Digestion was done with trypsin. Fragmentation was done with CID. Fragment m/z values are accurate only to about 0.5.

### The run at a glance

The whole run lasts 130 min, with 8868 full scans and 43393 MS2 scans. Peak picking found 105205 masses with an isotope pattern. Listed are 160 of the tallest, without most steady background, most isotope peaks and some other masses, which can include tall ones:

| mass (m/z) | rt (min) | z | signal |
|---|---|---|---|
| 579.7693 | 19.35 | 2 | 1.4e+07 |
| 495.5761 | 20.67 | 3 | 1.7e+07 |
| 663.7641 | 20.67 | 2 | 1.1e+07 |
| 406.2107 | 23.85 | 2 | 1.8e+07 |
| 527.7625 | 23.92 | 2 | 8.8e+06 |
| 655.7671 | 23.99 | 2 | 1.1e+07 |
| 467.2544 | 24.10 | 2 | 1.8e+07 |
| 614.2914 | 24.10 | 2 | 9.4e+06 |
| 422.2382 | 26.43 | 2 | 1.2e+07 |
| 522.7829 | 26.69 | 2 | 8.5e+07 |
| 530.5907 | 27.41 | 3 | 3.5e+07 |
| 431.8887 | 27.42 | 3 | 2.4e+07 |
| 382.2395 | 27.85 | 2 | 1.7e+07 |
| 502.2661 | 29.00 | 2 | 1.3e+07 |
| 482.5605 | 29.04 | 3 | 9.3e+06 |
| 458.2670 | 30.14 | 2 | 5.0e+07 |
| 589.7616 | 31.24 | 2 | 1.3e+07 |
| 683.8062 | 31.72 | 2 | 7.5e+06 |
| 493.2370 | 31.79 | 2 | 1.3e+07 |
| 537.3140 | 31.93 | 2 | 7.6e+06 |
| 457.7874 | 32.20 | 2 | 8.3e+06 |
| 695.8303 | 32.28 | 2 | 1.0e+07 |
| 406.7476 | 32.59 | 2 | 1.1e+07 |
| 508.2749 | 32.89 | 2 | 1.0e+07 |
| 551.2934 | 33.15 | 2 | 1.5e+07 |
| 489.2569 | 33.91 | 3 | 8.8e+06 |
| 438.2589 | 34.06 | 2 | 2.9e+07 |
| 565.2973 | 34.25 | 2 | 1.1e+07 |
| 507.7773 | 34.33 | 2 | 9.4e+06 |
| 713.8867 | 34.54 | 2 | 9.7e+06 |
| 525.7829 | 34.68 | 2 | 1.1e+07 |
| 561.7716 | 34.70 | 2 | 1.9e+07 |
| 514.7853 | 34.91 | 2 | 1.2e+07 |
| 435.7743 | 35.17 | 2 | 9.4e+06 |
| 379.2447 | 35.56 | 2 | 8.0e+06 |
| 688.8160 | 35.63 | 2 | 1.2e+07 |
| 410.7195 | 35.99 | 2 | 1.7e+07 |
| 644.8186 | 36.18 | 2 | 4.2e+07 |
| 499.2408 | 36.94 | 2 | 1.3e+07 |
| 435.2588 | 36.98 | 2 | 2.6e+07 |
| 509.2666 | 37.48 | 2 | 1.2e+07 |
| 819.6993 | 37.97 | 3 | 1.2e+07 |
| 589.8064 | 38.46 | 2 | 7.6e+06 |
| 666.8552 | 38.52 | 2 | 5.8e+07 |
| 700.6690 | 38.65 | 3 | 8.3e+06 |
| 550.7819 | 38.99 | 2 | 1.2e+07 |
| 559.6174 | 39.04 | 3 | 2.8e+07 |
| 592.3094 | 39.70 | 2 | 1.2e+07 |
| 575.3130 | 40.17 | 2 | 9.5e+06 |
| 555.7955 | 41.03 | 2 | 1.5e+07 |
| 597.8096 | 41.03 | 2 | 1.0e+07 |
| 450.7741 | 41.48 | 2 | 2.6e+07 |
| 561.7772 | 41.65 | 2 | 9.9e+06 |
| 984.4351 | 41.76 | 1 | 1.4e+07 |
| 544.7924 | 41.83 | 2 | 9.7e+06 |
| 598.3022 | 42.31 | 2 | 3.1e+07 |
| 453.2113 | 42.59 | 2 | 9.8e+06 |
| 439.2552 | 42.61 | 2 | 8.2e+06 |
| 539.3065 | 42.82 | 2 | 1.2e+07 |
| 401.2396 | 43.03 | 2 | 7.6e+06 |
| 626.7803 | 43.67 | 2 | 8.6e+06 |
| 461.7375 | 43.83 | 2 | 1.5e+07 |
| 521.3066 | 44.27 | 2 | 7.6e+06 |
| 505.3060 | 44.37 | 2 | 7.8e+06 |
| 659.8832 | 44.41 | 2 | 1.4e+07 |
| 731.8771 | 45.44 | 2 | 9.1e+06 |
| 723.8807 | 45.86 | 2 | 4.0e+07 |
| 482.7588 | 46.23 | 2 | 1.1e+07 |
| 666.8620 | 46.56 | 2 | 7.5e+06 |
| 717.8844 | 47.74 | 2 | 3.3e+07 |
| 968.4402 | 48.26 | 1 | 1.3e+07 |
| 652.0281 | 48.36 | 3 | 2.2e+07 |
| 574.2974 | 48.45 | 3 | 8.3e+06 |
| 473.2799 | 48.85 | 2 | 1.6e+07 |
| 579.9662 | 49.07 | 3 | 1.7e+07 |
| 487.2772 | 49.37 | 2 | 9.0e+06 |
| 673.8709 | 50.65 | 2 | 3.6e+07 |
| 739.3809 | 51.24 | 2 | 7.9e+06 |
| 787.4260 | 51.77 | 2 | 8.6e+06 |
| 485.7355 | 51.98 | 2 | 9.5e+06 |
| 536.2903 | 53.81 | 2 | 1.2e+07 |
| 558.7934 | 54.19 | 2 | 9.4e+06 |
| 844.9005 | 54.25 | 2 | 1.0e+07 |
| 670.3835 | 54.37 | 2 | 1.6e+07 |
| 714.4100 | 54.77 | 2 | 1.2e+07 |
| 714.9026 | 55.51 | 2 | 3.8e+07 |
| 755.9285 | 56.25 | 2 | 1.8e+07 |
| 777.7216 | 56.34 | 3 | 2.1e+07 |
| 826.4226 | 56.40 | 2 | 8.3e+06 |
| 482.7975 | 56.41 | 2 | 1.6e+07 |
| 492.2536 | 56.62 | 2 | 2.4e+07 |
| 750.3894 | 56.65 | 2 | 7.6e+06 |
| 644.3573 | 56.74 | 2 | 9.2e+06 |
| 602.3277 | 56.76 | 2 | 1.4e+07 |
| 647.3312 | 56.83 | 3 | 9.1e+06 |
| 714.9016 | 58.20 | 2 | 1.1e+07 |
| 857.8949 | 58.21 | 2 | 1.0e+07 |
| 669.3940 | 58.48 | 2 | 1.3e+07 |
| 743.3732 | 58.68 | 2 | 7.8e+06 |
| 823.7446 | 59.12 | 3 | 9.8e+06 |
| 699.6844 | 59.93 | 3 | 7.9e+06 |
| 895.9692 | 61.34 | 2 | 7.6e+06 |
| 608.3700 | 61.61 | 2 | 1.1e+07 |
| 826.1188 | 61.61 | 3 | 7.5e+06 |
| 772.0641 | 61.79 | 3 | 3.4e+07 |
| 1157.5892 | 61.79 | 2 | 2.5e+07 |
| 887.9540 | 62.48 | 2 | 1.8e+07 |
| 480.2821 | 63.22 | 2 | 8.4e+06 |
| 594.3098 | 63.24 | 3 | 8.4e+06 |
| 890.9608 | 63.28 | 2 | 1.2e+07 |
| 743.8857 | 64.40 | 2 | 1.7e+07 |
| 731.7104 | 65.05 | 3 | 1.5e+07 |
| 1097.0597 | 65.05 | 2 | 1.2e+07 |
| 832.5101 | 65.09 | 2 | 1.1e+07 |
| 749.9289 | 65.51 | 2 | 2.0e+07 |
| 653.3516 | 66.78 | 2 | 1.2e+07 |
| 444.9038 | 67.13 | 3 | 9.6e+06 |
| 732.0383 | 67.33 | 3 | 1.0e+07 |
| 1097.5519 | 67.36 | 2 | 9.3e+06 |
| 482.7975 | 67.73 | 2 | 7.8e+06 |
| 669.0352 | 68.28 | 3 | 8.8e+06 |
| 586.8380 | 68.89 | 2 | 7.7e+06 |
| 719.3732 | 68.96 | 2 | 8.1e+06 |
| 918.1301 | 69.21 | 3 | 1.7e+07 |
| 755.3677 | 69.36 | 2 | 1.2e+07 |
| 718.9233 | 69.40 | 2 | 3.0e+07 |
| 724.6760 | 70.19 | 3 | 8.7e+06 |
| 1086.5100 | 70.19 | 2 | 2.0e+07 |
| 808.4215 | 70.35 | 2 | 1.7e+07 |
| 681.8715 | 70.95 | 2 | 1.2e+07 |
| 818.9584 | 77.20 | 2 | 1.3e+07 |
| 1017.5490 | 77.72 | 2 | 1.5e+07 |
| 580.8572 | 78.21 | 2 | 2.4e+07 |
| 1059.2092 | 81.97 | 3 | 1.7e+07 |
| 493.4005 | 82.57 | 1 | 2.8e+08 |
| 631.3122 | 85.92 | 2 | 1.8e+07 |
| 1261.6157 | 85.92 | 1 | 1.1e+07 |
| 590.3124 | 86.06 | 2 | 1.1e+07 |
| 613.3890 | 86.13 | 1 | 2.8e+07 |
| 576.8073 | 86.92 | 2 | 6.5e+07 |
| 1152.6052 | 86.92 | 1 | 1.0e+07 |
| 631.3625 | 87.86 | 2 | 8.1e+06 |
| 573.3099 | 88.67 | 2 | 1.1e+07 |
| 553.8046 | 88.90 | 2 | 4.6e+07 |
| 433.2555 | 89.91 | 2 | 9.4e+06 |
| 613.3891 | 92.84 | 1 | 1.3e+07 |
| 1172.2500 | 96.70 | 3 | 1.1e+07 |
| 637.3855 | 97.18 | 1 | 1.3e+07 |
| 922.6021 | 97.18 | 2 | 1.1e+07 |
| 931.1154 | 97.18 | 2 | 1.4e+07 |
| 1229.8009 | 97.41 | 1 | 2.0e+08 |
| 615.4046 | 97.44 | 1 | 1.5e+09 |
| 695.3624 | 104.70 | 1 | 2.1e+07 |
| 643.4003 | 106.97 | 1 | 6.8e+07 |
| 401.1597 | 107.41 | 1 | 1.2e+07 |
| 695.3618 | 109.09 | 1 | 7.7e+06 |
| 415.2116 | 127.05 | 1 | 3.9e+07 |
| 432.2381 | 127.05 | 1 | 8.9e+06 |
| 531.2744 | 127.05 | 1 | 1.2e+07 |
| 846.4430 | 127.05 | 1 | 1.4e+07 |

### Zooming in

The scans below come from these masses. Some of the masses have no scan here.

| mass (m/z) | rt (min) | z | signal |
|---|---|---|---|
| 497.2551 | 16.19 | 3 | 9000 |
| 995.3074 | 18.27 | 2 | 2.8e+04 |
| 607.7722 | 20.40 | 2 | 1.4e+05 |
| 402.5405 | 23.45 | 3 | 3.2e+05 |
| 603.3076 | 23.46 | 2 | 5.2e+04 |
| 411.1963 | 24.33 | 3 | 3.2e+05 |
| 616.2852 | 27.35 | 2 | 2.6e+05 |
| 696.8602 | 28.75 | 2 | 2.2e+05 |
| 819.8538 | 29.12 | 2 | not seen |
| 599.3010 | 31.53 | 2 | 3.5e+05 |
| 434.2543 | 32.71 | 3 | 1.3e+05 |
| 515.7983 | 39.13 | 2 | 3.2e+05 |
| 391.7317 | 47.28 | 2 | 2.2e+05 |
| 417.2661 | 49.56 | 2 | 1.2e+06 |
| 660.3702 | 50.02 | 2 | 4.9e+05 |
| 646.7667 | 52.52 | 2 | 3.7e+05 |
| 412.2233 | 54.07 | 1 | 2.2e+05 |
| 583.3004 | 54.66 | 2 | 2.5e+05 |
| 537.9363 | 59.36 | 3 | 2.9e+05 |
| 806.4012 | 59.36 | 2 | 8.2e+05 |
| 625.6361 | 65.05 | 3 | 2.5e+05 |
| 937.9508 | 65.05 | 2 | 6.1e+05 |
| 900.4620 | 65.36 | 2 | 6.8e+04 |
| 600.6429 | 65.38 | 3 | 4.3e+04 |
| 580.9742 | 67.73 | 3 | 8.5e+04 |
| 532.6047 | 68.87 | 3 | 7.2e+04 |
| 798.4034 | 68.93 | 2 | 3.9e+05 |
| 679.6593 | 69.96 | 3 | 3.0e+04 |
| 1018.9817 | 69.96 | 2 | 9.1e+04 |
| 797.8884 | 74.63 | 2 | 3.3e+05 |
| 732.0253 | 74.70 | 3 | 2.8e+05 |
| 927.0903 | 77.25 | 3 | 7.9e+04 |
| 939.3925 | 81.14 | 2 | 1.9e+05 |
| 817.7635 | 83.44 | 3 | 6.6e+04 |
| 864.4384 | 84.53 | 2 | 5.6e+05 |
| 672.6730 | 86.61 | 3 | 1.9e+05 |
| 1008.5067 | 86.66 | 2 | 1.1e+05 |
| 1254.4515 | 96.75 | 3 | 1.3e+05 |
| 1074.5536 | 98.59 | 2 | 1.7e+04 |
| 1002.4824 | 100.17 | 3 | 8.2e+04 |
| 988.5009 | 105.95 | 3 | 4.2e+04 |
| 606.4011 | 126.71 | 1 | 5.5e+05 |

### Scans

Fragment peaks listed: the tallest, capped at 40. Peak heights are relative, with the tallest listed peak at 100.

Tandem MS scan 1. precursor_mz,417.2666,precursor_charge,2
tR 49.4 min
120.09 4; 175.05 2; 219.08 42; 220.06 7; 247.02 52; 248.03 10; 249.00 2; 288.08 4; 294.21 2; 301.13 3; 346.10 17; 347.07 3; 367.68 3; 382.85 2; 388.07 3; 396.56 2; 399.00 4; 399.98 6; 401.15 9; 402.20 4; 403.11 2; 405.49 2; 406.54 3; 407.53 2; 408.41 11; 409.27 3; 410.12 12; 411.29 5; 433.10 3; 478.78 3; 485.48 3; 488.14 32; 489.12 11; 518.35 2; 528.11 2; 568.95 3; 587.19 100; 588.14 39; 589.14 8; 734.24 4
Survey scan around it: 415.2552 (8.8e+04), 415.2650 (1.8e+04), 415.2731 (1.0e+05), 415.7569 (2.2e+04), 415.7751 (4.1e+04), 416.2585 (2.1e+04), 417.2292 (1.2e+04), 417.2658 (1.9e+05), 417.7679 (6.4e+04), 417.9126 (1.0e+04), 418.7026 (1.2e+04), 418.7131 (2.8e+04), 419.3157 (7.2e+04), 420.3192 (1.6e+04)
Ions assigned: 175.05 = y1; 288.08 = y2; 401.15 = y3; 488.14 = y4; 587.19 = y5; 734.24 = y6; 367.68 = y6 2+; 247.02 = b2; 346.10 = b3; 433.10 = b4; 219.08 = a2; 408.41 = parent-H2O 2+; 120.09 = imm F; 489.12 = y4 13C; 588.14 = y5 13C
First choice: VFVSILR
Confidence in the match: firm, 99%

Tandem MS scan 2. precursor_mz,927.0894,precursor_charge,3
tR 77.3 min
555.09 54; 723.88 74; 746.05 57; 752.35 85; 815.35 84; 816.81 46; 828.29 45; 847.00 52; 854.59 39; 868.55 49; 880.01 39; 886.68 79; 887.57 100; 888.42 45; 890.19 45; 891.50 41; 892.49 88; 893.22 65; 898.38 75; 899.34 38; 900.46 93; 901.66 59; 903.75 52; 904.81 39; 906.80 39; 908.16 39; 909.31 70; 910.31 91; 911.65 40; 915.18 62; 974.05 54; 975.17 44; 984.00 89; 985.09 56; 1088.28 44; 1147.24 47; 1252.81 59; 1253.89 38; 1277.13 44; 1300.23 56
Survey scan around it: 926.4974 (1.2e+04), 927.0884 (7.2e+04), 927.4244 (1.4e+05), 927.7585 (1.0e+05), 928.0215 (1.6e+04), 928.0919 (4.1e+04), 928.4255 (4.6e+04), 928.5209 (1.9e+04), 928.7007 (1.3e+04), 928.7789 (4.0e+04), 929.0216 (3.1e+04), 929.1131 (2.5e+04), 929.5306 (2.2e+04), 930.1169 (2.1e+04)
Ions assigned: 746.05 = y6; 974.05 = y8; 723.88 = y12 2+; 752.35 = y13 2+; 816.81 = y14 2+; 898.38 = y15 2+; 984.00 = b9; 1147.24 = b10; 847.00 = b15 2+; 1252.81 = b22 2+; 985.09 = b9 13C
First choice: NPETDDQLAYEGPDFLDLDENLQK
Confidence in the match: good, 90%

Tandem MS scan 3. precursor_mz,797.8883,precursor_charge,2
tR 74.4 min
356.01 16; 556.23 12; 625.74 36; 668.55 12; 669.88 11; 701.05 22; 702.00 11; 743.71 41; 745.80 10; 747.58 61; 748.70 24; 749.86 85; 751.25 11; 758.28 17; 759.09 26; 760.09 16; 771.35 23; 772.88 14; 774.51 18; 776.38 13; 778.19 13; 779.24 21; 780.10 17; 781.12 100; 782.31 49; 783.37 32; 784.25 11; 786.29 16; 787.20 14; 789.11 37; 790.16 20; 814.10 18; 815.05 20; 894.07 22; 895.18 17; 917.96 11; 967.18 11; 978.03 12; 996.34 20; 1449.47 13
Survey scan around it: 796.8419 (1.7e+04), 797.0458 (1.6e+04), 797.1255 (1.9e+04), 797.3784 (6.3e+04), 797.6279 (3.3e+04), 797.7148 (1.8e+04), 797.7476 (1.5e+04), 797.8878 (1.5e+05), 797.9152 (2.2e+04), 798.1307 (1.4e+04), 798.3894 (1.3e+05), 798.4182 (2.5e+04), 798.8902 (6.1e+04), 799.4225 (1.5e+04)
Ions assigned: 781.12 = y7; 894.07 = y8; 625.74 = y11 2+; 668.55 = y12 2+; 701.05 = b6; 814.10 = b7; 702.00 = b6 13C; 782.31 = y7 13C
First choice: [Gln->pyro-Glu]-QFSPEEISSM[Oxidation]VLTK
Confidence in the match: good, 90%

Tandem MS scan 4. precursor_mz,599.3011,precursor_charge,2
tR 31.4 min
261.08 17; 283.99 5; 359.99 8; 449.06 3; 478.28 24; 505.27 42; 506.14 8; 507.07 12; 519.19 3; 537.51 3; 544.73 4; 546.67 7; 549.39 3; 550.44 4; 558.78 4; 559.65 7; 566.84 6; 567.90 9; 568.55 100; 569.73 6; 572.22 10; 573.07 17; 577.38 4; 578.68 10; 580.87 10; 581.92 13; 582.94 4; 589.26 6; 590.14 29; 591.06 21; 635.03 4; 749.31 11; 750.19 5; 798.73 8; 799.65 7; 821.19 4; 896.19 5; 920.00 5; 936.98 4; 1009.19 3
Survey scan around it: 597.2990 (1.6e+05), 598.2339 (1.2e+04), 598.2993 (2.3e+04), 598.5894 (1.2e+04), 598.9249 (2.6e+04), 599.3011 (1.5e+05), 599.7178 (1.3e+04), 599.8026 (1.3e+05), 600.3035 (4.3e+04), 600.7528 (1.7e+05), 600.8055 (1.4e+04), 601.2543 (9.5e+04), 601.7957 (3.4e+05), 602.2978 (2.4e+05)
Ions assigned: 261.08 = y2; 359.99 = y3; 507.07 = y4; 635.03 = y5; 749.31 = y6; 896.19 = y7; 1009.19 = y8; 505.27 = y8 2+; 449.06 = b4; 283.99 = b3-H2O; 821.19 = b7-NH3; 590.14 = parent-H2O 2+; 750.19 = y6 13C
First choice: TSLM[Oxidation]NQFVNK
Confidence in the match: firm, 99%

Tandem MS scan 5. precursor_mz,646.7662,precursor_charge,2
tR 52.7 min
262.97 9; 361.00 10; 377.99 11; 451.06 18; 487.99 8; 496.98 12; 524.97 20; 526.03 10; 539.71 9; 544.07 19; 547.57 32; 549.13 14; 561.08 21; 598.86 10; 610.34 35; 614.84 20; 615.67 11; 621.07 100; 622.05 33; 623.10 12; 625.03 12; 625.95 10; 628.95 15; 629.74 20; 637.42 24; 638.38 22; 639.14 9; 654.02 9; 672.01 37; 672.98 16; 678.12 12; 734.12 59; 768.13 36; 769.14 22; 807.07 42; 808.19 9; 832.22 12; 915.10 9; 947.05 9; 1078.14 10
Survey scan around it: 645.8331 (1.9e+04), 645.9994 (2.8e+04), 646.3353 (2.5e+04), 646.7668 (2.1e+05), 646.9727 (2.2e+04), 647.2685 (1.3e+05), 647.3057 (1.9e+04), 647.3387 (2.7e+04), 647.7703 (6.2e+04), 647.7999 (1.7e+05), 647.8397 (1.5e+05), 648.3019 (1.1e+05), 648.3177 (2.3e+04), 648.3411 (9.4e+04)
Ions assigned: 361.00 = y3; 621.07 = y5; 768.13 = y6; 262.97 = b2; 377.99 = b3; 524.97 = b4; 672.01 = b5; 654.02 = b5-H2O; 496.98 = a4; 915.10 = y7 or b7-NH3; 637.42 = parent-H2O 2+; 622.05 = y5 13C; 672.98 = b5 13C
First choice: M[Oxidation]DDFFPYADR
Confidence in the match: firm, 99%

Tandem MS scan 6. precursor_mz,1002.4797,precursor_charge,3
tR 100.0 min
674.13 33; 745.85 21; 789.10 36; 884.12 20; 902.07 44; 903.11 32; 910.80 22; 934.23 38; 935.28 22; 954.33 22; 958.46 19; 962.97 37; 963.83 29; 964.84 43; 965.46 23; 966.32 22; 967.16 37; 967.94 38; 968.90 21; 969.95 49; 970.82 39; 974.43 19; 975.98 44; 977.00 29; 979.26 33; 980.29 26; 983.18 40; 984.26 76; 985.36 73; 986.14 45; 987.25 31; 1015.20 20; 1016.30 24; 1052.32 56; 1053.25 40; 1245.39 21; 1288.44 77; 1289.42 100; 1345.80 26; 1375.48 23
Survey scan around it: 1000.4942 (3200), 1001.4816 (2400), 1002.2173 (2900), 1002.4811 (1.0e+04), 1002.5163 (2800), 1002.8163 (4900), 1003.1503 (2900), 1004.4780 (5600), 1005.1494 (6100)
Ions assigned: 934.23 = y8; 1245.39 = y11; 967.16 = y17 2+; 1052.32 = y19 2+; 1288.44 = y23 2+; 1345.80 = y24 2+; 789.10 = b7; 1015.20 = b9; 958.46 = y17-H2O 2+; 884.12 = b8-H2O; 674.13 = y6 or b6; 935.28 = y8 13C
First choice: [Acetyl]-ATTNPFDLLGDDDVEDPTLFIAAQEQK
Confidence in the match: good, 90%

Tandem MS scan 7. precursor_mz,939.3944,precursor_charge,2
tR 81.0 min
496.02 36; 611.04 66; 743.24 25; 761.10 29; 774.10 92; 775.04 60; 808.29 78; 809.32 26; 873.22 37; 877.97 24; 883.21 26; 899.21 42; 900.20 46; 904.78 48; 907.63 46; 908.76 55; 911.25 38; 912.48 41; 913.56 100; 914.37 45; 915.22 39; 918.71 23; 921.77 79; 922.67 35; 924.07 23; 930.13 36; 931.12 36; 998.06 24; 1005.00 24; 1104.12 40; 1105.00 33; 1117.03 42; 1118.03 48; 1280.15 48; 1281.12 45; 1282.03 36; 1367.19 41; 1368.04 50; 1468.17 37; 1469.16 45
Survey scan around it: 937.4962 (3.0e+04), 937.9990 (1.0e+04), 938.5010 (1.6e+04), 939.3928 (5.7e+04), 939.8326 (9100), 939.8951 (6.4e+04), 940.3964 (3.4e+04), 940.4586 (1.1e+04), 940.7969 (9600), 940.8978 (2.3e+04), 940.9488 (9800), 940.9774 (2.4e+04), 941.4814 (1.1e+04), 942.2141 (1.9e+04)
Ions assigned: 496.02 = y4; 611.04 = y5; 774.10 = y6; 873.22 = y7; 1117.03 = y9; 1280.15 = y10; 1367.19 = y11; 1468.17 = y12; 808.29 = y13 2+; 761.10 = b6; 1005.00 = b8; 1104.12 = b9; 1469.16 = b12; 930.13 = parent-H2O 2+; 775.04 = y6 13C; 1105.00 = b9 13C; 1281.12 = y10 13C
First choice: DFFTSYDEVYDSFDK
Confidence in the match: firm, 99%

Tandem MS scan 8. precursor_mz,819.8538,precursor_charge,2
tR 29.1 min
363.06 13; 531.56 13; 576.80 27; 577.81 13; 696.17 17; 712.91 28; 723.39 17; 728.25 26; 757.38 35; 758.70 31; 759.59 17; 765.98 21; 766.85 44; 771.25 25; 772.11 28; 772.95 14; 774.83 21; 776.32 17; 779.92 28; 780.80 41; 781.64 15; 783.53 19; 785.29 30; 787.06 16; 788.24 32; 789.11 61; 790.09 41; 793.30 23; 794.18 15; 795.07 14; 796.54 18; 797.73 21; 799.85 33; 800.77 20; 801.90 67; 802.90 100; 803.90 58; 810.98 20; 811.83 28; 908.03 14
Ions assigned: 363.06 = y3; 793.30 = y7; 776.32 = y7-NH3; 810.98 = parent-H2O 2+; 794.18 = y7 13C
First choice: GIEDTSQDSDDIDTK
Confidence in the match: tentative, 60%
Alternative assignments: none of these (tentative, 40%)

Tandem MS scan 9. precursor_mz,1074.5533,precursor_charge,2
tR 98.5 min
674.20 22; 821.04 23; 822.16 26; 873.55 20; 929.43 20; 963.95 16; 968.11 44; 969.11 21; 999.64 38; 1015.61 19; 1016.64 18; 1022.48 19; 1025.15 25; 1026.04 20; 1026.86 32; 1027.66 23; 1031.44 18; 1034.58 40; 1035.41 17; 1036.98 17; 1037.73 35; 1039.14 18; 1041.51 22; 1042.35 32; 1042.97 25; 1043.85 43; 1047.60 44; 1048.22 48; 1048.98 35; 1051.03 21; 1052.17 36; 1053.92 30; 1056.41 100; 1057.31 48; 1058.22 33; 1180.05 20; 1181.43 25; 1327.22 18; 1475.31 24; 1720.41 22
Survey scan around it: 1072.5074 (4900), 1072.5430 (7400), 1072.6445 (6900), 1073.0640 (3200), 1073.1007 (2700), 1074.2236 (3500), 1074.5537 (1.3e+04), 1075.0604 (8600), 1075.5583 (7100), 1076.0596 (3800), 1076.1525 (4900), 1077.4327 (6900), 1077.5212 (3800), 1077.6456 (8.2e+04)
Ions assigned: no ion series assigned
First choice: not identified

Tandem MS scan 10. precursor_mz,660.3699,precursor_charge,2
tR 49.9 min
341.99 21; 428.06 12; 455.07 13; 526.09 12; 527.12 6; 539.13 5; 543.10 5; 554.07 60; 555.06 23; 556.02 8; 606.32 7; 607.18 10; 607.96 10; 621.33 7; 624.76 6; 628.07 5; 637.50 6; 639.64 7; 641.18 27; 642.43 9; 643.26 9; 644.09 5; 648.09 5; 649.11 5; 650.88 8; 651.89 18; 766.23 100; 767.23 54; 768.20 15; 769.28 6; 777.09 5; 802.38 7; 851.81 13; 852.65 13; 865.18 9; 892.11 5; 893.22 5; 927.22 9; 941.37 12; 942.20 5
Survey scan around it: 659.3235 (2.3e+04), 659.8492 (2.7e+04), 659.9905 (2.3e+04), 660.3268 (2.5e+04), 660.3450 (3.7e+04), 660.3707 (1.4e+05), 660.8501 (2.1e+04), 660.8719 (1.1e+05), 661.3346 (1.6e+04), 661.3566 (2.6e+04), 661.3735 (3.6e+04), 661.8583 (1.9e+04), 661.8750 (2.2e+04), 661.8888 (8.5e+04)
Ions assigned: 428.06 = y4; 766.23 = y7; 865.18 = y8; 341.99 = b3; 455.07 = b4; 554.07 = b5; 892.11 = b8; 539.13 = y5-NH3; 526.09 = a5; 555.06 = b5 13C; 767.23 = y7 13C
First choice: PEDLVPLQPVGR
Confidence in the match: firm, 99%

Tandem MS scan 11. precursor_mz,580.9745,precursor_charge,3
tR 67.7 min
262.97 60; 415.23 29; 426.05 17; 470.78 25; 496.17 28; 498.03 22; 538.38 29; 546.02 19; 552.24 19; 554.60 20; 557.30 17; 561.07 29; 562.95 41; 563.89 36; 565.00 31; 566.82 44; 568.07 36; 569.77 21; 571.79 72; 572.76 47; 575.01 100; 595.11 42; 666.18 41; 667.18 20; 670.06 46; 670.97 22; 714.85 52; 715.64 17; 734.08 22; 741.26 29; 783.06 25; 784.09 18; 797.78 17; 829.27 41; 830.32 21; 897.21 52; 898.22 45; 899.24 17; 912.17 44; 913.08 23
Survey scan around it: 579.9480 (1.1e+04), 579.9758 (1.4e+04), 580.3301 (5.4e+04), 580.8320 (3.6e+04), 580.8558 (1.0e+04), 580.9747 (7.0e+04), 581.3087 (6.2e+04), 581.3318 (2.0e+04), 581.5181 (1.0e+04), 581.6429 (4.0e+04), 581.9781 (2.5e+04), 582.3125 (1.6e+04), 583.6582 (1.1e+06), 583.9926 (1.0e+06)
Ions assigned: 496.17 = y4; 595.11 = y5; 666.18 = y6; 829.27 = y7; 415.23 = y7 2+; 571.79 = y10 2+; 714.85 = y14 2+; 670.06 = b7; 912.17 = b9; 538.38 = b10 2+; 741.26 = b14 2+; 797.78 = b15 2+; 783.06 = b8 or y15 2+; 575.01 = parent-H2O 3+; 667.18 = y6 13C; 670.97 = b7 13C; 830.32 = y7 13C; 913.08 = b9 13C
First choice: [Formyl]-FHGTGAAIEYAVVHLK
Confidence in the match: good, 85%
Alternative assignments: none of these (speculative, 15%)

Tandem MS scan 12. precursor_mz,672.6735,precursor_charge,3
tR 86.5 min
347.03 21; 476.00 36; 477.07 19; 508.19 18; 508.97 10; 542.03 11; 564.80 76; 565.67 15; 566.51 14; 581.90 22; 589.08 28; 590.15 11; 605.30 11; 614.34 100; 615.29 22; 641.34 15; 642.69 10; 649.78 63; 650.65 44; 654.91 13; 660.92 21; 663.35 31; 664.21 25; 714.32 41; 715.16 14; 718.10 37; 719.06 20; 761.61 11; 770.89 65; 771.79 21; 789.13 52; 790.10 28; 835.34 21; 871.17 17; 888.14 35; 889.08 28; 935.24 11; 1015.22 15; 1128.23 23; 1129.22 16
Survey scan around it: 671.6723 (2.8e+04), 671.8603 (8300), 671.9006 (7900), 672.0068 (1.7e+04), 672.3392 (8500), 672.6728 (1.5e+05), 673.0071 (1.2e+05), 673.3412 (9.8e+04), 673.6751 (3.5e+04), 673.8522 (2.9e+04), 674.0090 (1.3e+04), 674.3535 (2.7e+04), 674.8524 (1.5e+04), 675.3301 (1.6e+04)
Ions assigned: 347.03 = y3; 476.00 = y4; 589.08 = y5; 718.10 = y6; 789.13 = y7; 888.14 = y8; 1015.22 = b9; 508.19 = b9 2+; 1128.23 = b10; 564.80 = b10 2+; 614.34 = b11 2+; 649.78 = b12 2+; 714.32 = b13 2+; 770.89 = b14 2+; 835.34 = b15 2+; 605.30 = b11-H2O 2+; 761.61 = b14-H2O 2+; 871.17 = y8-NH3 or b16 2+; 935.24 = b17 2+ or y17-H2O 2+; 590.15 = y5 13C; 719.06 = y6 13C; 790.10 = y7 13C; 1129.22 = b10 13C
First choice: QLEESEIDAIVAEIEAEK
Confidence in the match: firm, 99%

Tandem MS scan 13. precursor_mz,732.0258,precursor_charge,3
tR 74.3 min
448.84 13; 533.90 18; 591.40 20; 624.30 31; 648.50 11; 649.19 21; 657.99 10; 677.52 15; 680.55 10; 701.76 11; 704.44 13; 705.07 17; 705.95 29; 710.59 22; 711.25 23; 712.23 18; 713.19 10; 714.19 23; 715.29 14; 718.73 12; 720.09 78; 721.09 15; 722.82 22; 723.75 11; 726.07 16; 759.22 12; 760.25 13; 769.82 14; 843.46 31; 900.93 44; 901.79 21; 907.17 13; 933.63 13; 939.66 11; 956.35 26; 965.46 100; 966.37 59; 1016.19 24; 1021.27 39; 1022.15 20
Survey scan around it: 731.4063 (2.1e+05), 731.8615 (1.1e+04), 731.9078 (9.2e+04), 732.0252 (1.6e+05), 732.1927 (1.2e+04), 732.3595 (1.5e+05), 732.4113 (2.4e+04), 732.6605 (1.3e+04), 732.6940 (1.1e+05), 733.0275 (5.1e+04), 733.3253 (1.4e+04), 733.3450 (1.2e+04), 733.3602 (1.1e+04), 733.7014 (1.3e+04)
Ions assigned: 448.84 = y8 2+; 533.90 = y10 2+; 649.19 = y12 2+; 769.82 = y14 2+; 843.46 = y15 2+; 900.93 = y16 2+; 965.46 = y17 2+; 1016.19 = y18 2+; 591.40 = y11 2+ or b10-H2O 2+; 726.07 = parent-H2O 3+
First choice: YTEDM[Oxidation]ELDDAVHTAILTLK
Confidence in the match: firm, 99%

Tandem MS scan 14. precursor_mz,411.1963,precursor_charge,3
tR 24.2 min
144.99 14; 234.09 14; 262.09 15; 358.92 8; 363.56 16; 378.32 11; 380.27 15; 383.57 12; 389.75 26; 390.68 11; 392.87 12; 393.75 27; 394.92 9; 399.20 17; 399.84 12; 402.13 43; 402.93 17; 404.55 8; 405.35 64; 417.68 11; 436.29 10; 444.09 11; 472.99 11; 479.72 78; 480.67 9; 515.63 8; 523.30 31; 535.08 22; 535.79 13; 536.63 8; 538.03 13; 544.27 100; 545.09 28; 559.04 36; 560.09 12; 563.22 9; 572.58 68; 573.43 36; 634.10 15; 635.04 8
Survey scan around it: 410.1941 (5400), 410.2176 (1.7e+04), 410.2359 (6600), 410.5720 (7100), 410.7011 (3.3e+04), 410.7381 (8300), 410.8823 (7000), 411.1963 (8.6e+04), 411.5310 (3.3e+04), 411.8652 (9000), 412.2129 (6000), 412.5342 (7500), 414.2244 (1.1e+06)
Ions assigned: 436.29 = y7 2+; 479.72 = y8 2+; 544.27 = y9 2+; 572.58 = y10 2+; 144.99 = b2; 399.20 = b8 2+; 472.99 = b9 2+; 363.56 = b7 2+ or y9 3+; 405.35 = parent-H2O 3+
First choice: SGESHLDAM[Oxidation]LR
Confidence in the match: firm, 99%

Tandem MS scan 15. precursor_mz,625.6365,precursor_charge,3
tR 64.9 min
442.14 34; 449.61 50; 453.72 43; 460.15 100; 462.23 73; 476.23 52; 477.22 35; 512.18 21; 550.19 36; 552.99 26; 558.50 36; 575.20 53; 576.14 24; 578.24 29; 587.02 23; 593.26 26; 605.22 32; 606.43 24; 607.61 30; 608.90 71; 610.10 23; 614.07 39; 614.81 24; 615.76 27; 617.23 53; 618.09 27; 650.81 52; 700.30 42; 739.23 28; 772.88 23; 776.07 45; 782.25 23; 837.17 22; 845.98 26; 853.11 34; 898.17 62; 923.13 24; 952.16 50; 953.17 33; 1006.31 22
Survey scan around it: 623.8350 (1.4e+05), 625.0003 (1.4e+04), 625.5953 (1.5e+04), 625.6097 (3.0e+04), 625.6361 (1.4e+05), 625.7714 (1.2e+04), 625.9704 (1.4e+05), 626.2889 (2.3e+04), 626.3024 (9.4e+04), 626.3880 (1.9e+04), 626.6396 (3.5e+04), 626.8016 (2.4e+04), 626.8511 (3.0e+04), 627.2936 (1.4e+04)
Ions assigned: 605.22 = y5; 776.07 = y7; 923.13 = y8; 462.23 = y8 2+; 512.18 = y9 2+; 593.26 = y10 2+; 650.81 = y11 2+; 782.25 = y13 2+; 845.98 = y14 2+; 575.20 = b5; 853.11 = b7; 550.19 = b9 2+; 772.88 = y13-H2O 2+; 476.23 = y4 or b4; 700.30 = y12 2+ or b12 2+; 576.14 = b5 13C
First choice: ALQYVDYVFGNETEAR
Confidence in the match: firm, 99%

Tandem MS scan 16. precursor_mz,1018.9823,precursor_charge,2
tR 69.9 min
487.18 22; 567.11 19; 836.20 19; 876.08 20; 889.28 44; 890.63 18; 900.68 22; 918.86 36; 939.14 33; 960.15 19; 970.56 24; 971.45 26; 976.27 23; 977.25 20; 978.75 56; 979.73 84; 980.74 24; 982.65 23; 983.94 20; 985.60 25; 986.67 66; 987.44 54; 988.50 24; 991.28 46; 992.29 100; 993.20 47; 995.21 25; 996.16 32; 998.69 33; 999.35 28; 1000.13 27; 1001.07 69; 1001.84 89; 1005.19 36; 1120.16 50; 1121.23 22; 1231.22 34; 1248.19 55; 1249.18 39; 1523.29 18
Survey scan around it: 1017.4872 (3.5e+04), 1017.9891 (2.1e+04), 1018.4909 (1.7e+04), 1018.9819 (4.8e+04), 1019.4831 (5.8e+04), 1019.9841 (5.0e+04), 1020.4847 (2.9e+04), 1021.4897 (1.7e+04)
Ions assigned: 876.08 = y7; 991.28 = y8; 1120.16 = y9; 1248.19 = y10; 890.63 = y14 2+; 918.86 = y15 2+; 487.18 = y4 or y8-H2O 2+; 1121.23 = y9 13C; 1249.18 = y10 13C
First choice: SIGEEC[Carbamidomethyl]IQEDELM[Oxidation]NLLK
Confidence in the match: good, 90%

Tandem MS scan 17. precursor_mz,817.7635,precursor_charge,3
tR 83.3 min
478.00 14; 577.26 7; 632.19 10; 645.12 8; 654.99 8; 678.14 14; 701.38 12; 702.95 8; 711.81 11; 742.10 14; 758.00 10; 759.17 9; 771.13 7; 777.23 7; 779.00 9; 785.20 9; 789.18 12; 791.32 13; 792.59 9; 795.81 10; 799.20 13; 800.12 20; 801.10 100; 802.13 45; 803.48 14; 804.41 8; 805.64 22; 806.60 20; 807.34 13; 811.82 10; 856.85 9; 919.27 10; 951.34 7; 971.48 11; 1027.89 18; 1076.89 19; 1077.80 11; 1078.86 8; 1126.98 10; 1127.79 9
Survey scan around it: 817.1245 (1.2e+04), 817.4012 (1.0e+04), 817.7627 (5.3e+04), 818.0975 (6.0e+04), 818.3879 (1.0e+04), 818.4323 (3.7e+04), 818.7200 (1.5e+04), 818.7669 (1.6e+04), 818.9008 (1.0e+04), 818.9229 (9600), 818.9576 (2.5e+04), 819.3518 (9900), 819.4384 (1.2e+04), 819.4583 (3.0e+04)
Ions assigned: 742.10 = y14 2+; 856.85 = y16 2+; 1027.89 = y19 2+; 1126.98 = y21 2+; 951.34 = b9-H2O; 701.38 = b13-H2O 2+; 758.00 = b14-H2O 2+; 811.82 = parent-H2O 3+
First choice: QAVVNNLDDAHELIDTAISTALK
Confidence in the match: good, 90%

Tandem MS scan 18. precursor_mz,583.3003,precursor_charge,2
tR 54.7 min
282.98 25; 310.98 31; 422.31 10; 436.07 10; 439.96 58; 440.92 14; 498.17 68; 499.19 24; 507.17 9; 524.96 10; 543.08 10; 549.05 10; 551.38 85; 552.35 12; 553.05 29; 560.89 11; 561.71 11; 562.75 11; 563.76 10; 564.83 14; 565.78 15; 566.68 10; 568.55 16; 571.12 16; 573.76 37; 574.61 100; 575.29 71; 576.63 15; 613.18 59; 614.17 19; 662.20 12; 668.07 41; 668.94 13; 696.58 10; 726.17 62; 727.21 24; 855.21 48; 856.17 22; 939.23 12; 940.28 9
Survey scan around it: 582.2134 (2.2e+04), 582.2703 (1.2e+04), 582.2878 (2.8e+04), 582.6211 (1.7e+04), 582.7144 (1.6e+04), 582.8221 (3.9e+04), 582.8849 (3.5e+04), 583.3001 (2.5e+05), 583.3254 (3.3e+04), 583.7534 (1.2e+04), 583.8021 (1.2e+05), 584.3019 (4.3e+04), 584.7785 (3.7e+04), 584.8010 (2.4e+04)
Ions assigned: 498.17 = y4; 613.18 = y5; 726.17 = y6; 855.21 = y7; 310.98 = b2; 439.96 = b3; 553.05 = b4; 668.07 = b5; 282.98 = a2; 574.61 = parent-H2O 2+; 440.92 = b3 13C; 499.19 = y4 13C; 614.17 = y5 13C; 668.94 = b5 13C; 727.21 = y6 13C; 856.17 = y7 13C
First choice: M[Oxidation]YEIDPLLR
Confidence in the match: firm, 99%

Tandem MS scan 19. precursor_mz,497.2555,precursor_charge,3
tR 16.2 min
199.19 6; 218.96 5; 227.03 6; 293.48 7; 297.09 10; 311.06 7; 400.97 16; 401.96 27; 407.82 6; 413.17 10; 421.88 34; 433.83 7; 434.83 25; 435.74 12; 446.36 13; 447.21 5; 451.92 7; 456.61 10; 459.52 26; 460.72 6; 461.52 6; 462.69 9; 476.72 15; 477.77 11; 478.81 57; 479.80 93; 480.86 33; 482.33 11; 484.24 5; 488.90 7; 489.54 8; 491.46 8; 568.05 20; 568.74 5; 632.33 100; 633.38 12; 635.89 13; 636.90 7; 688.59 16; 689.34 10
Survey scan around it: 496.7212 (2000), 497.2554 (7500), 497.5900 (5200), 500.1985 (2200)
Ions assigned: 446.36 = y8 2+; 568.05 = y10 2+; 632.33 = y11 2+; 421.88 = y11 3+; 227.03 = b2; 434.83 = b8-H2O 2+; 199.19 = a2; 491.46 = parent-H2O 3+
First choice: ILKDEASEEKGDR
Confidence in the match: tentative, 40%
Alternative assignments: none of these (tentative, 60%)

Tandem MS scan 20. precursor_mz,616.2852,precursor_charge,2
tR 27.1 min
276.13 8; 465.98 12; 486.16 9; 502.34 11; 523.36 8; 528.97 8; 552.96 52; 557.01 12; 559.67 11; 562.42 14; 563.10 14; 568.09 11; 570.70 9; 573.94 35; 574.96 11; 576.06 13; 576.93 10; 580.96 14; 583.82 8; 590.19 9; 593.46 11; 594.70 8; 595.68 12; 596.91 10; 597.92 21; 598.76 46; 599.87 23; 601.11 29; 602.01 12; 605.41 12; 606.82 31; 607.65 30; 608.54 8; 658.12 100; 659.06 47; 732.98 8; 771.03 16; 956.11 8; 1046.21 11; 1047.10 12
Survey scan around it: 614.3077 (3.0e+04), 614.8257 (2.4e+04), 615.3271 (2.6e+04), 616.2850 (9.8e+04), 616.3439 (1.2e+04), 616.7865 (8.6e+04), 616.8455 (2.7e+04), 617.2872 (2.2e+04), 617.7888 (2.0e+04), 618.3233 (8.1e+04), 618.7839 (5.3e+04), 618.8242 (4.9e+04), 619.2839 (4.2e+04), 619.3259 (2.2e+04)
Ions assigned: 601.11 = y5; 658.12 = y6; 465.98 = y8 2+; 1046.21 = y9; 523.36 = y9 2+; 573.94 = b5; 956.11 = b9; 557.01 = b5-NH3; 606.82 = parent-H2O 2+; 574.96 = b5 13C; 602.01 = y5 13C; 659.06 = y6 13C
First choice: ANDC[Carbamidomethyl]IGPEVEK
Confidence in the match: firm, 99%

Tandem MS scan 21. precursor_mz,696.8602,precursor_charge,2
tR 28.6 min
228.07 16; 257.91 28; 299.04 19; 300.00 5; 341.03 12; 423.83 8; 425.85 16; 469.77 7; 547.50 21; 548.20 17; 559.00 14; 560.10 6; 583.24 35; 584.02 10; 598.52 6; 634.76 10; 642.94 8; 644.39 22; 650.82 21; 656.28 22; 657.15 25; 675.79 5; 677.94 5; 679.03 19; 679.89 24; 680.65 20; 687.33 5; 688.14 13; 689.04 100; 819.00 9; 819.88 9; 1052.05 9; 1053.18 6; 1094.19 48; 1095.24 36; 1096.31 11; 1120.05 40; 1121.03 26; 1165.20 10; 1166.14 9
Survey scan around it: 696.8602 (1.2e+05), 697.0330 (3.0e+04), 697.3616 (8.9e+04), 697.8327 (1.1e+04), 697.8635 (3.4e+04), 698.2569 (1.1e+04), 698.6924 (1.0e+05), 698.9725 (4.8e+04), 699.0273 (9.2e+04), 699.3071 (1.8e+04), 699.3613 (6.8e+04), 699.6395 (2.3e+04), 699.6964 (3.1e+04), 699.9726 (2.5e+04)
Ions assigned: 341.03 = y3; 469.77 = y4; 1094.19 = y11; 547.50 = y11 2+; 1165.20 = y12; 583.24 = y12 2+; 228.07 = b2; 299.04 = b3; 1052.05 = b11; 1053.18 = b11 13C; 1095.24 = y11 13C
First choice: NLAPVQEGGGEPPK
Confidence in the match: speculative, 25%
Alternative assignments: NLAPINEGGGEPPK (speculative, 15%); none of these (tentative, 60%)
The evidence is split between these peptides.

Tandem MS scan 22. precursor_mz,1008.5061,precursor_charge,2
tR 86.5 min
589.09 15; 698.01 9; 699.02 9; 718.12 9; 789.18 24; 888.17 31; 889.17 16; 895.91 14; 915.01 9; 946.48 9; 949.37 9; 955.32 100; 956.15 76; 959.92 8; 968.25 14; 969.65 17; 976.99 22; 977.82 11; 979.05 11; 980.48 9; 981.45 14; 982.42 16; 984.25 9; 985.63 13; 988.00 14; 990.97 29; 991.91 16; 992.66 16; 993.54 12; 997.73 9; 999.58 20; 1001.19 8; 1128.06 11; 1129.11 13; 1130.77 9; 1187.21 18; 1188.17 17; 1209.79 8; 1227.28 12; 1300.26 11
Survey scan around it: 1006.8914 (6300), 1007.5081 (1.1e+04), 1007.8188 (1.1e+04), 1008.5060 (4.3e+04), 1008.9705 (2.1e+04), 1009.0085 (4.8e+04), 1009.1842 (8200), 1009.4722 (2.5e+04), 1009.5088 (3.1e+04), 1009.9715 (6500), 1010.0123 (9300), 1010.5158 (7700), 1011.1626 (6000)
Same neutral mass as scan 12, at another charge and at about the same time. Recurring here: scan 12's y5, y6, y7 and y8.
Ions assigned: 589.09 = y5; 718.12 = y6; 789.18 = y7; 888.17 = y8; 1001.19 = y9; 1187.21 = y11; 1300.26 = y12; 1227.28 = b11; 984.25 = y9-NH3; 698.01 = b6-H2O; 999.58 = parent-H2O 2+; 889.17 = y8 13C; 1188.17 = y11 13C
First choice: QLEESEIDAIVAEIEAEK
Confidence in the match: good, 90%

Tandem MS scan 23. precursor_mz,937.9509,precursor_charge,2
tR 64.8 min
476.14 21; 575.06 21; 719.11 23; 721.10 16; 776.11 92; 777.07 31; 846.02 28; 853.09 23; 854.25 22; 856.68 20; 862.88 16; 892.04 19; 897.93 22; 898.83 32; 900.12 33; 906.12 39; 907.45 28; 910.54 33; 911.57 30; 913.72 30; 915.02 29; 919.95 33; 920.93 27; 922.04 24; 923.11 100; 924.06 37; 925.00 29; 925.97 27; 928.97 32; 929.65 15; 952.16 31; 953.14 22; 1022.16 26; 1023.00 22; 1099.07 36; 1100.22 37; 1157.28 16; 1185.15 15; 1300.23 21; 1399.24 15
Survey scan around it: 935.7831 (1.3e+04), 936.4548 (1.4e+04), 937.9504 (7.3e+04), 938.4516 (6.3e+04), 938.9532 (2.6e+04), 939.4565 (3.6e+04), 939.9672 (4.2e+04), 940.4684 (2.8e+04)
Same neutral mass as scan 15, in a different charge state and at about the same time. The peaks in common include scan 15's b5, b7, y7 and y8.
Ions assigned: 719.11 = y6; 776.11 = y7; 923.11 = y8; 1022.16 = y9; 1185.15 = y10; 1300.23 = y11; 575.06 = b5; 853.09 = b7; 952.16 = b8; 906.12 = y8-NH3; 476.14 = y4 or b4; 1399.24 = y12 or b12; 928.97 = parent-H2O 2+; 929.65 = parent-NH3 2+; 777.07 = y7 13C; 924.06 = y8 13C; 953.14 = b8 13C
First choice: ALQYVDYVFGNETEAR
Confidence in the match: firm, 99%

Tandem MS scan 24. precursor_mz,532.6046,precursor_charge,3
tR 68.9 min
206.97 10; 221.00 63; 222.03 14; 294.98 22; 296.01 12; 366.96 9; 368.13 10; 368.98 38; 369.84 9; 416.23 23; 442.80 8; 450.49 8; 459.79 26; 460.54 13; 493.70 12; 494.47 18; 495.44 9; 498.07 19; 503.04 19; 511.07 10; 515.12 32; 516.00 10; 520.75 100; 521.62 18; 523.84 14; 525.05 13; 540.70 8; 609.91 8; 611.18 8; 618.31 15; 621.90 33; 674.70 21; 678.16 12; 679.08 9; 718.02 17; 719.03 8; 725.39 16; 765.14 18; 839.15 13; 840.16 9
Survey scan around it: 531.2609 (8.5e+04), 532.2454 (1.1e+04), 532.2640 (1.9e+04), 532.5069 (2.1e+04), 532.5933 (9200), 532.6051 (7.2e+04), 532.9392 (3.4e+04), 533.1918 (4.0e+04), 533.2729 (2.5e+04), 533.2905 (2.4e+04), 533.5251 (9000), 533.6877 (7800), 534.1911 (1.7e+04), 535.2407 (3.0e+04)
Ions assigned: 678.16 = y6; 765.14 = y7; 718.02 = b6; 416.23 = b7 2+; 503.04 = b9 2+; 618.31 = b11 2+; 674.70 = b12 2+; 609.91 = b11-NH3 2+; 459.79 = b8 2+ or b4; 725.39 = b13 2+ or y13-H2O 2+; 719.03 = b6 13C
First choice: QFSPEEISSMVLTK
Confidence in the match: good, 90%

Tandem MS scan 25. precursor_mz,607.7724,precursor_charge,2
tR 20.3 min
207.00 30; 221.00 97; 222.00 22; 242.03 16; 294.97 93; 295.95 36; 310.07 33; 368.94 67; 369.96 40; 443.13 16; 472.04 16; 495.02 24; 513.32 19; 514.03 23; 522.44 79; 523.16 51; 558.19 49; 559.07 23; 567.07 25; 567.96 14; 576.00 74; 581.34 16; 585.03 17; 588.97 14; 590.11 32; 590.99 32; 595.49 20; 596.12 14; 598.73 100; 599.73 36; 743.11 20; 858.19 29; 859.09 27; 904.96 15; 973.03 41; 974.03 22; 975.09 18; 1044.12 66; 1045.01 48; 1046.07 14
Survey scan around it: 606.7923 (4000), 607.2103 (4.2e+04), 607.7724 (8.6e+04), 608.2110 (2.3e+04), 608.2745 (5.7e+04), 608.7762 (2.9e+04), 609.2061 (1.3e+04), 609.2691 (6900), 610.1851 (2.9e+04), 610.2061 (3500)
Ions assigned: 310.07 = y2; 495.02 = y4; 743.11 = y6; 858.19 = y7; 973.03 = y8; 1044.12 = y9; 522.44 = y9 2+; 558.19 = y10 2+; 242.03 = b3; 472.04 = b5; 904.96 = b9; 598.73 = parent-H2O 2+; 974.03 = y8 13C; 1045.01 = y9 13C
First choice: VAADDTM[Oxidation]NAYK
Confidence in the match: firm, 99%

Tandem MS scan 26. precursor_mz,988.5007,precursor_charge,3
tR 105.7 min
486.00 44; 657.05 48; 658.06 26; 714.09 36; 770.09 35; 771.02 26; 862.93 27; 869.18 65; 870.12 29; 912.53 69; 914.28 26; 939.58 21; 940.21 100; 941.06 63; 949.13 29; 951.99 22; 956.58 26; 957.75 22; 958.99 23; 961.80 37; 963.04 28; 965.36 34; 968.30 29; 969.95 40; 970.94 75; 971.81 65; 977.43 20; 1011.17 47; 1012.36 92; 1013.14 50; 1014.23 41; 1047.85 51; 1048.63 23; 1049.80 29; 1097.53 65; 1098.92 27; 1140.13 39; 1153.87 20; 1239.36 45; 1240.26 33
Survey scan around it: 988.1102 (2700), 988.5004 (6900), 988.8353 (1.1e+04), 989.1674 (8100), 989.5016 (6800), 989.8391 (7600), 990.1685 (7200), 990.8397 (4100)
Ions assigned: 486.00 = y6; 714.09 = y9; 914.28 = y11; 862.93 = y19 2+; 912.53 = y20 2+; 1012.36 = y22 2+; 1047.85 = y23 2+; 1097.53 = y24 2+; 770.09 = b7; 869.18 = b8; 940.21 = b9; 1011.17 = b10; 657.05 = y8 or b6; 968.30 = y21-NH3 2+ or y21-H2O 2+; 1153.87 = y25 2+ or b23 2+; 1239.36 = b12 or b25 2+; 870.12 = b8 13C; 941.06 = b9 13C
First choice: [Acetyl]-AATEELIVAAEVPVALAEETEAGGNPGAGGK
Confidence in the match: good, 90%

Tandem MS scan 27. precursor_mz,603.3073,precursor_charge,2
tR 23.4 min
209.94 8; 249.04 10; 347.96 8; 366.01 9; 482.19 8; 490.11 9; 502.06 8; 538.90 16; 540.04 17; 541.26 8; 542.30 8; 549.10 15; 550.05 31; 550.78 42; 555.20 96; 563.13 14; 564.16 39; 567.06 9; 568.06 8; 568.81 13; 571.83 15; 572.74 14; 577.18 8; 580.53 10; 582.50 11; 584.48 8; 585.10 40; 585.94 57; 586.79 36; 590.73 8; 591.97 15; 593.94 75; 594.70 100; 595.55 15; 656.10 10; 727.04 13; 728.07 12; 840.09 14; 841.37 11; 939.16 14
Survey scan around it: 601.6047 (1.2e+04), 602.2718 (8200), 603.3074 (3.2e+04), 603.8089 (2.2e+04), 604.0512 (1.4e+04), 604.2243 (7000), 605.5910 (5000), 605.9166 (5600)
Ions assigned: 656.10 = y5; 727.04 = y6; 840.09 = y7; 939.16 = y8; 366.01 = b3; 550.05 = b5; 249.04 = b2-H2O; 347.96 = b3-H2O; 593.94 = parent-H2O 2+
First choice: EHVIAGWEHK
Confidence in the match: firm, 98%

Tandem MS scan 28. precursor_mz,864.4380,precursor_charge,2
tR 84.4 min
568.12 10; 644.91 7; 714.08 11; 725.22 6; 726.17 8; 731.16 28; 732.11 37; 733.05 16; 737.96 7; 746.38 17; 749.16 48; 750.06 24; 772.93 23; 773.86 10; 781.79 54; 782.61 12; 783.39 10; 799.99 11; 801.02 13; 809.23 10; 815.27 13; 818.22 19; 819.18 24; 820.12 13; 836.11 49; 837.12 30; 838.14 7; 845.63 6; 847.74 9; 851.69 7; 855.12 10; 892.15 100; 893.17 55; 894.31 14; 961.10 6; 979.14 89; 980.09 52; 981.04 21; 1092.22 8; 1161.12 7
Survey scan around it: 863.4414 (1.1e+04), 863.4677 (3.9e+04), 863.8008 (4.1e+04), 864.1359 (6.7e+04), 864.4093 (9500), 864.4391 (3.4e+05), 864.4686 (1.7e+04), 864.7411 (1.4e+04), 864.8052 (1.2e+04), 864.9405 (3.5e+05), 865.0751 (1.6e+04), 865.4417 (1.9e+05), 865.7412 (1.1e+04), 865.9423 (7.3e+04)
Ions assigned: 568.12 = y5; 892.15 = y8; 979.14 = y9; 1092.22 = y10; 749.16 = b7; 836.11 = b8; 961.10 = y9-H2O; 731.16 = b7-H2O; 732.11 = b7-NH3; 818.22 = b8-H2O; 819.18 = b8-NH3; 855.12 = parent-H2O 2+; 733.05 = b7-NH3 13C; 750.06 = b7 13C; 820.12 = b8-NH3 13C; 837.12 = b8 13C; 893.17 = y8 13C; 980.09 = y9 13C
First choice: TSVYNALSPQVLM[Oxidation]AAF
Confidence in the match: fair, 80%
Alternative assignments: none of these (speculative, 20%)

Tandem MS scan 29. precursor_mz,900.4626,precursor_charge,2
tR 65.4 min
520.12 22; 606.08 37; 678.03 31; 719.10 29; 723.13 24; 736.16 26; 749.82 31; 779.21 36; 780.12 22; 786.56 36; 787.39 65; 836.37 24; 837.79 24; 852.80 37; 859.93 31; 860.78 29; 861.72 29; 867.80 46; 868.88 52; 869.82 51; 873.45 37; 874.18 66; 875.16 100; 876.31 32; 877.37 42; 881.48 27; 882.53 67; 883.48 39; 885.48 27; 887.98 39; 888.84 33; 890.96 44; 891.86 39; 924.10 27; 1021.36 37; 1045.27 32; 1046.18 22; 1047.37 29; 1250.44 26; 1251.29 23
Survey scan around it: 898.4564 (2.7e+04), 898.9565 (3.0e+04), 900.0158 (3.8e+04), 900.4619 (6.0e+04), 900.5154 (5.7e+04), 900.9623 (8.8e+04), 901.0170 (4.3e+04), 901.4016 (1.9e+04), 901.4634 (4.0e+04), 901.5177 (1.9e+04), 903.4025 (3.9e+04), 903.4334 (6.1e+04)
Ions assigned: 520.12 = y4; 678.03 = y6; 779.21 = y7; 723.13 = b6; 1021.36 = b9; 890.96 = parent-H2O 2+
First choice: NIFGQYGQITSAVVM[Oxidation]R
Confidence in the match: good, 90%

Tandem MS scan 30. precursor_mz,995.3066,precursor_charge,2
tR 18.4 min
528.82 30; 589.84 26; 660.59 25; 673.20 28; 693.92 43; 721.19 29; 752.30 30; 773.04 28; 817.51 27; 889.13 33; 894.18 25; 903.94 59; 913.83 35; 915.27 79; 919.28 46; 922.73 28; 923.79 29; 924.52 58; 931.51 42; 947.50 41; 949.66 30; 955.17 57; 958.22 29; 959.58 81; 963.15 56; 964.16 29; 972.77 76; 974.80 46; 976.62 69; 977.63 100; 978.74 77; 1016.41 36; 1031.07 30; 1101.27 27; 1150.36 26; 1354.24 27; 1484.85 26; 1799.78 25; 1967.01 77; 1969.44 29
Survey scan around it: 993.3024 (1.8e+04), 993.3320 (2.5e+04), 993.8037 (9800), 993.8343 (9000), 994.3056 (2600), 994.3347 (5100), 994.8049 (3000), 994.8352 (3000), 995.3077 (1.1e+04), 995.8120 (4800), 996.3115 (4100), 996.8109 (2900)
Ions assigned: no ion series assigned
First choice: no reliable match

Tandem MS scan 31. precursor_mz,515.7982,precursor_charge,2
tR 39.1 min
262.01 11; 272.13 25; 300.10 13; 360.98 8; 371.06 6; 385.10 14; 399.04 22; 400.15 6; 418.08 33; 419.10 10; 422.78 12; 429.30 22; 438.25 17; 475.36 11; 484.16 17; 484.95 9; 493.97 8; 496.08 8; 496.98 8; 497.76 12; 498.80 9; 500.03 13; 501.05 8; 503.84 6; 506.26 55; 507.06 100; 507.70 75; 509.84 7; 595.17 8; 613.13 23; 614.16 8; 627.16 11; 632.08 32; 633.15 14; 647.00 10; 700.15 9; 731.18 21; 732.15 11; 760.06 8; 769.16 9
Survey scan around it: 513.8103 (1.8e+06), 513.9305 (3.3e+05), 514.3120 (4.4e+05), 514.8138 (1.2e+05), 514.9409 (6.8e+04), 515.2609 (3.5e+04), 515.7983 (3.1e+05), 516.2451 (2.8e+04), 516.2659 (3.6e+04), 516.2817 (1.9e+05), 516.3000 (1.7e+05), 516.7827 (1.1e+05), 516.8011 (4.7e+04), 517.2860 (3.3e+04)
Ions assigned: 262.01 = y2; 360.98 = y3; 418.08 = y4; 632.08 = y6; 731.18 = y7; 422.78 = y8 2+; 300.10 = b3; 399.04 = b4; 613.13 = b6; 769.16 = b8; 493.97 = b5-H2O; 595.17 = b6-H2O; 272.13 = a3; 371.06 = a4; 507.06 = parent-H2O 2+; 507.70 = parent-NH3 2+; 419.10 = y4 13C; 614.16 = b6 13C; 633.15 = y6 13C; 732.15 = y7 13C
First choice: ADIVLTGVSR
Confidence in the match: firm, 99%

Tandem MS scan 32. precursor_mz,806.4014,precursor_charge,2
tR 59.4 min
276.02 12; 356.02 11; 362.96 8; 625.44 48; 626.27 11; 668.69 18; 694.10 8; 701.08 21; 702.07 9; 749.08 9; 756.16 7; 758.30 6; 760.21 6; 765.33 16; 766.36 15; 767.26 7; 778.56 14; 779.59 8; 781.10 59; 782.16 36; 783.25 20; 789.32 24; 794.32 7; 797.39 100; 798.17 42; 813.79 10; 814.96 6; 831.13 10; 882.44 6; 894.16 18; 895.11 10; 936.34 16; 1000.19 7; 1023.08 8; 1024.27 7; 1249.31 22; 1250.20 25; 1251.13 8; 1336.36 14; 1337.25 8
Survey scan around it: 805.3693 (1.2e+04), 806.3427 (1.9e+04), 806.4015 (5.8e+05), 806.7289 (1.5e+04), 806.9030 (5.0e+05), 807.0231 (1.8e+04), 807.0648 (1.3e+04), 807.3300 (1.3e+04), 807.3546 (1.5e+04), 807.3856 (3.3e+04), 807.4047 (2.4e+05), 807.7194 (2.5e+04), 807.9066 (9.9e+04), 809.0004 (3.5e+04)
Compared with scan 3, the neutral mass is about 17.03 Da heavier. Recurring here: scan 3's y7, y8, y11 2+ and y12 2+. Shifted by that mass: that scan's b7 to 831.13.
Ions assigned: 694.10 = y6; 781.10 = y7; 894.16 = y8; 1023.08 = y9; 1249.31 = y11; 625.44 = y11 2+; 1336.36 = y12; 668.69 = y12 2+; 276.02 = b2; 362.96 = b3; 831.13 = b7; 701.08 = b6-NH3; 797.39 = parent-H2O 2+; 702.07 = b6-NH3 13C; 782.16 = y7 13C; 895.11 = y8 13C; 1337.25 = y12 13C
First choice: QFSPEEISSM[Oxidation]VLTK
Confidence in the match: firm, 99%

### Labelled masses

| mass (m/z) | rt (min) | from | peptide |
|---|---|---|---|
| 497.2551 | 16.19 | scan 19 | ILKDEASEEKGDR (only a guess) |
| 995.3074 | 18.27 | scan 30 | no label |
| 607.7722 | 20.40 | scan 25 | VAADDTM[Oxidation]NAYK |
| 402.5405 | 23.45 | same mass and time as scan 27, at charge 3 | EHVIAGWEHK |
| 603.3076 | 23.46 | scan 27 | EHVIAGWEHK |
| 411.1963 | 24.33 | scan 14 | SGESHLDAM[Oxidation]LR |
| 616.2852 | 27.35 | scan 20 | ANDC[Carbamidomethyl]IGPEVEK |
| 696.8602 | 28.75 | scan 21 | NLAPVQEGGGEPPK (only a guess) |
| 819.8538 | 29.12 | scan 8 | GIEDTSQDSDDIDTK (uncertain) |
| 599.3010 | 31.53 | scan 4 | TSLM[Oxidation]NQFVNK |
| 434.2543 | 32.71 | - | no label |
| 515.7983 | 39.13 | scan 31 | ADIVLTGVSR |
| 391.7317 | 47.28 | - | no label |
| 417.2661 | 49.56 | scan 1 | VFVSILR |
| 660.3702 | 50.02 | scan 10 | PEDLVPLQPVGR |
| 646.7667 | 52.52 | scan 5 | M[Oxidation]DDFFPYADR |
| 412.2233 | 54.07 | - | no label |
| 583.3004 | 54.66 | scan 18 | M[Oxidation]YEIDPLLR |
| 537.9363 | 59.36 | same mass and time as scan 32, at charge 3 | QFSPEEISSM[Oxidation]VLTK |
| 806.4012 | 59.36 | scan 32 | QFSPEEISSM[Oxidation]VLTK |
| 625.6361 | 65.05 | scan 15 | ALQYVDYVFGNETEAR |
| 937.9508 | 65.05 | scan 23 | ALQYVDYVFGNETEAR |
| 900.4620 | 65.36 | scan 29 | NIFGQYGQITSAVVM[Oxidation]R |
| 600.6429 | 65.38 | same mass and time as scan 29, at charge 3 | NIFGQYGQITSAVVM[Oxidation]R |
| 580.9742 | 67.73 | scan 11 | [Formyl]-FHGTGAAIEYAVVHLK |
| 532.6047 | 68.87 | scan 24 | QFSPEEISSMVLTK |
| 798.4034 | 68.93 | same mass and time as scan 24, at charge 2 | QFSPEEISSMVLTK |
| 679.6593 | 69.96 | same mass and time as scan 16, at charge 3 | SIGEEC[Carbamidomethyl]IQEDELM[Oxidation]NLLK |
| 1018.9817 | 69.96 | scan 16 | SIGEEC[Carbamidomethyl]IQEDELM[Oxidation]NLLK |
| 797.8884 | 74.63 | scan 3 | [Gln->pyro-Glu]-QFSPEEISSM[Oxidation]VLTK |
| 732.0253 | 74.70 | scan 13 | YTEDM[Oxidation]ELDDAVHTAILTLK |
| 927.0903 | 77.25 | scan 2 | NPETDDQLAYEGPDFLDLDENLQK |
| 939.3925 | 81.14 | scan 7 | DFFTSYDEVYDSFDK |
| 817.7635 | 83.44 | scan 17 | QAVVNNLDDAHELIDTAISTALK |
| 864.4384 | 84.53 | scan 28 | TSVYNALSPQVLM[Oxidation]AAF (uncertain) |
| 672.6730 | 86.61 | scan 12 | QLEESEIDAIVAEIEAEK |
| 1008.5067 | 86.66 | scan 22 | QLEESEIDAIVAEIEAEK |
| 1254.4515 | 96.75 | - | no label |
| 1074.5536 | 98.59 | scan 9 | no label |
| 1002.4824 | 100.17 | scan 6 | [Acetyl]-ATTNPFDLLGDDDVEDPTLFIAAQEQK |
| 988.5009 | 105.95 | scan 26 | [Acetyl]-AATEELIVAAEVPVALAEETEAGGNPGAGGK |
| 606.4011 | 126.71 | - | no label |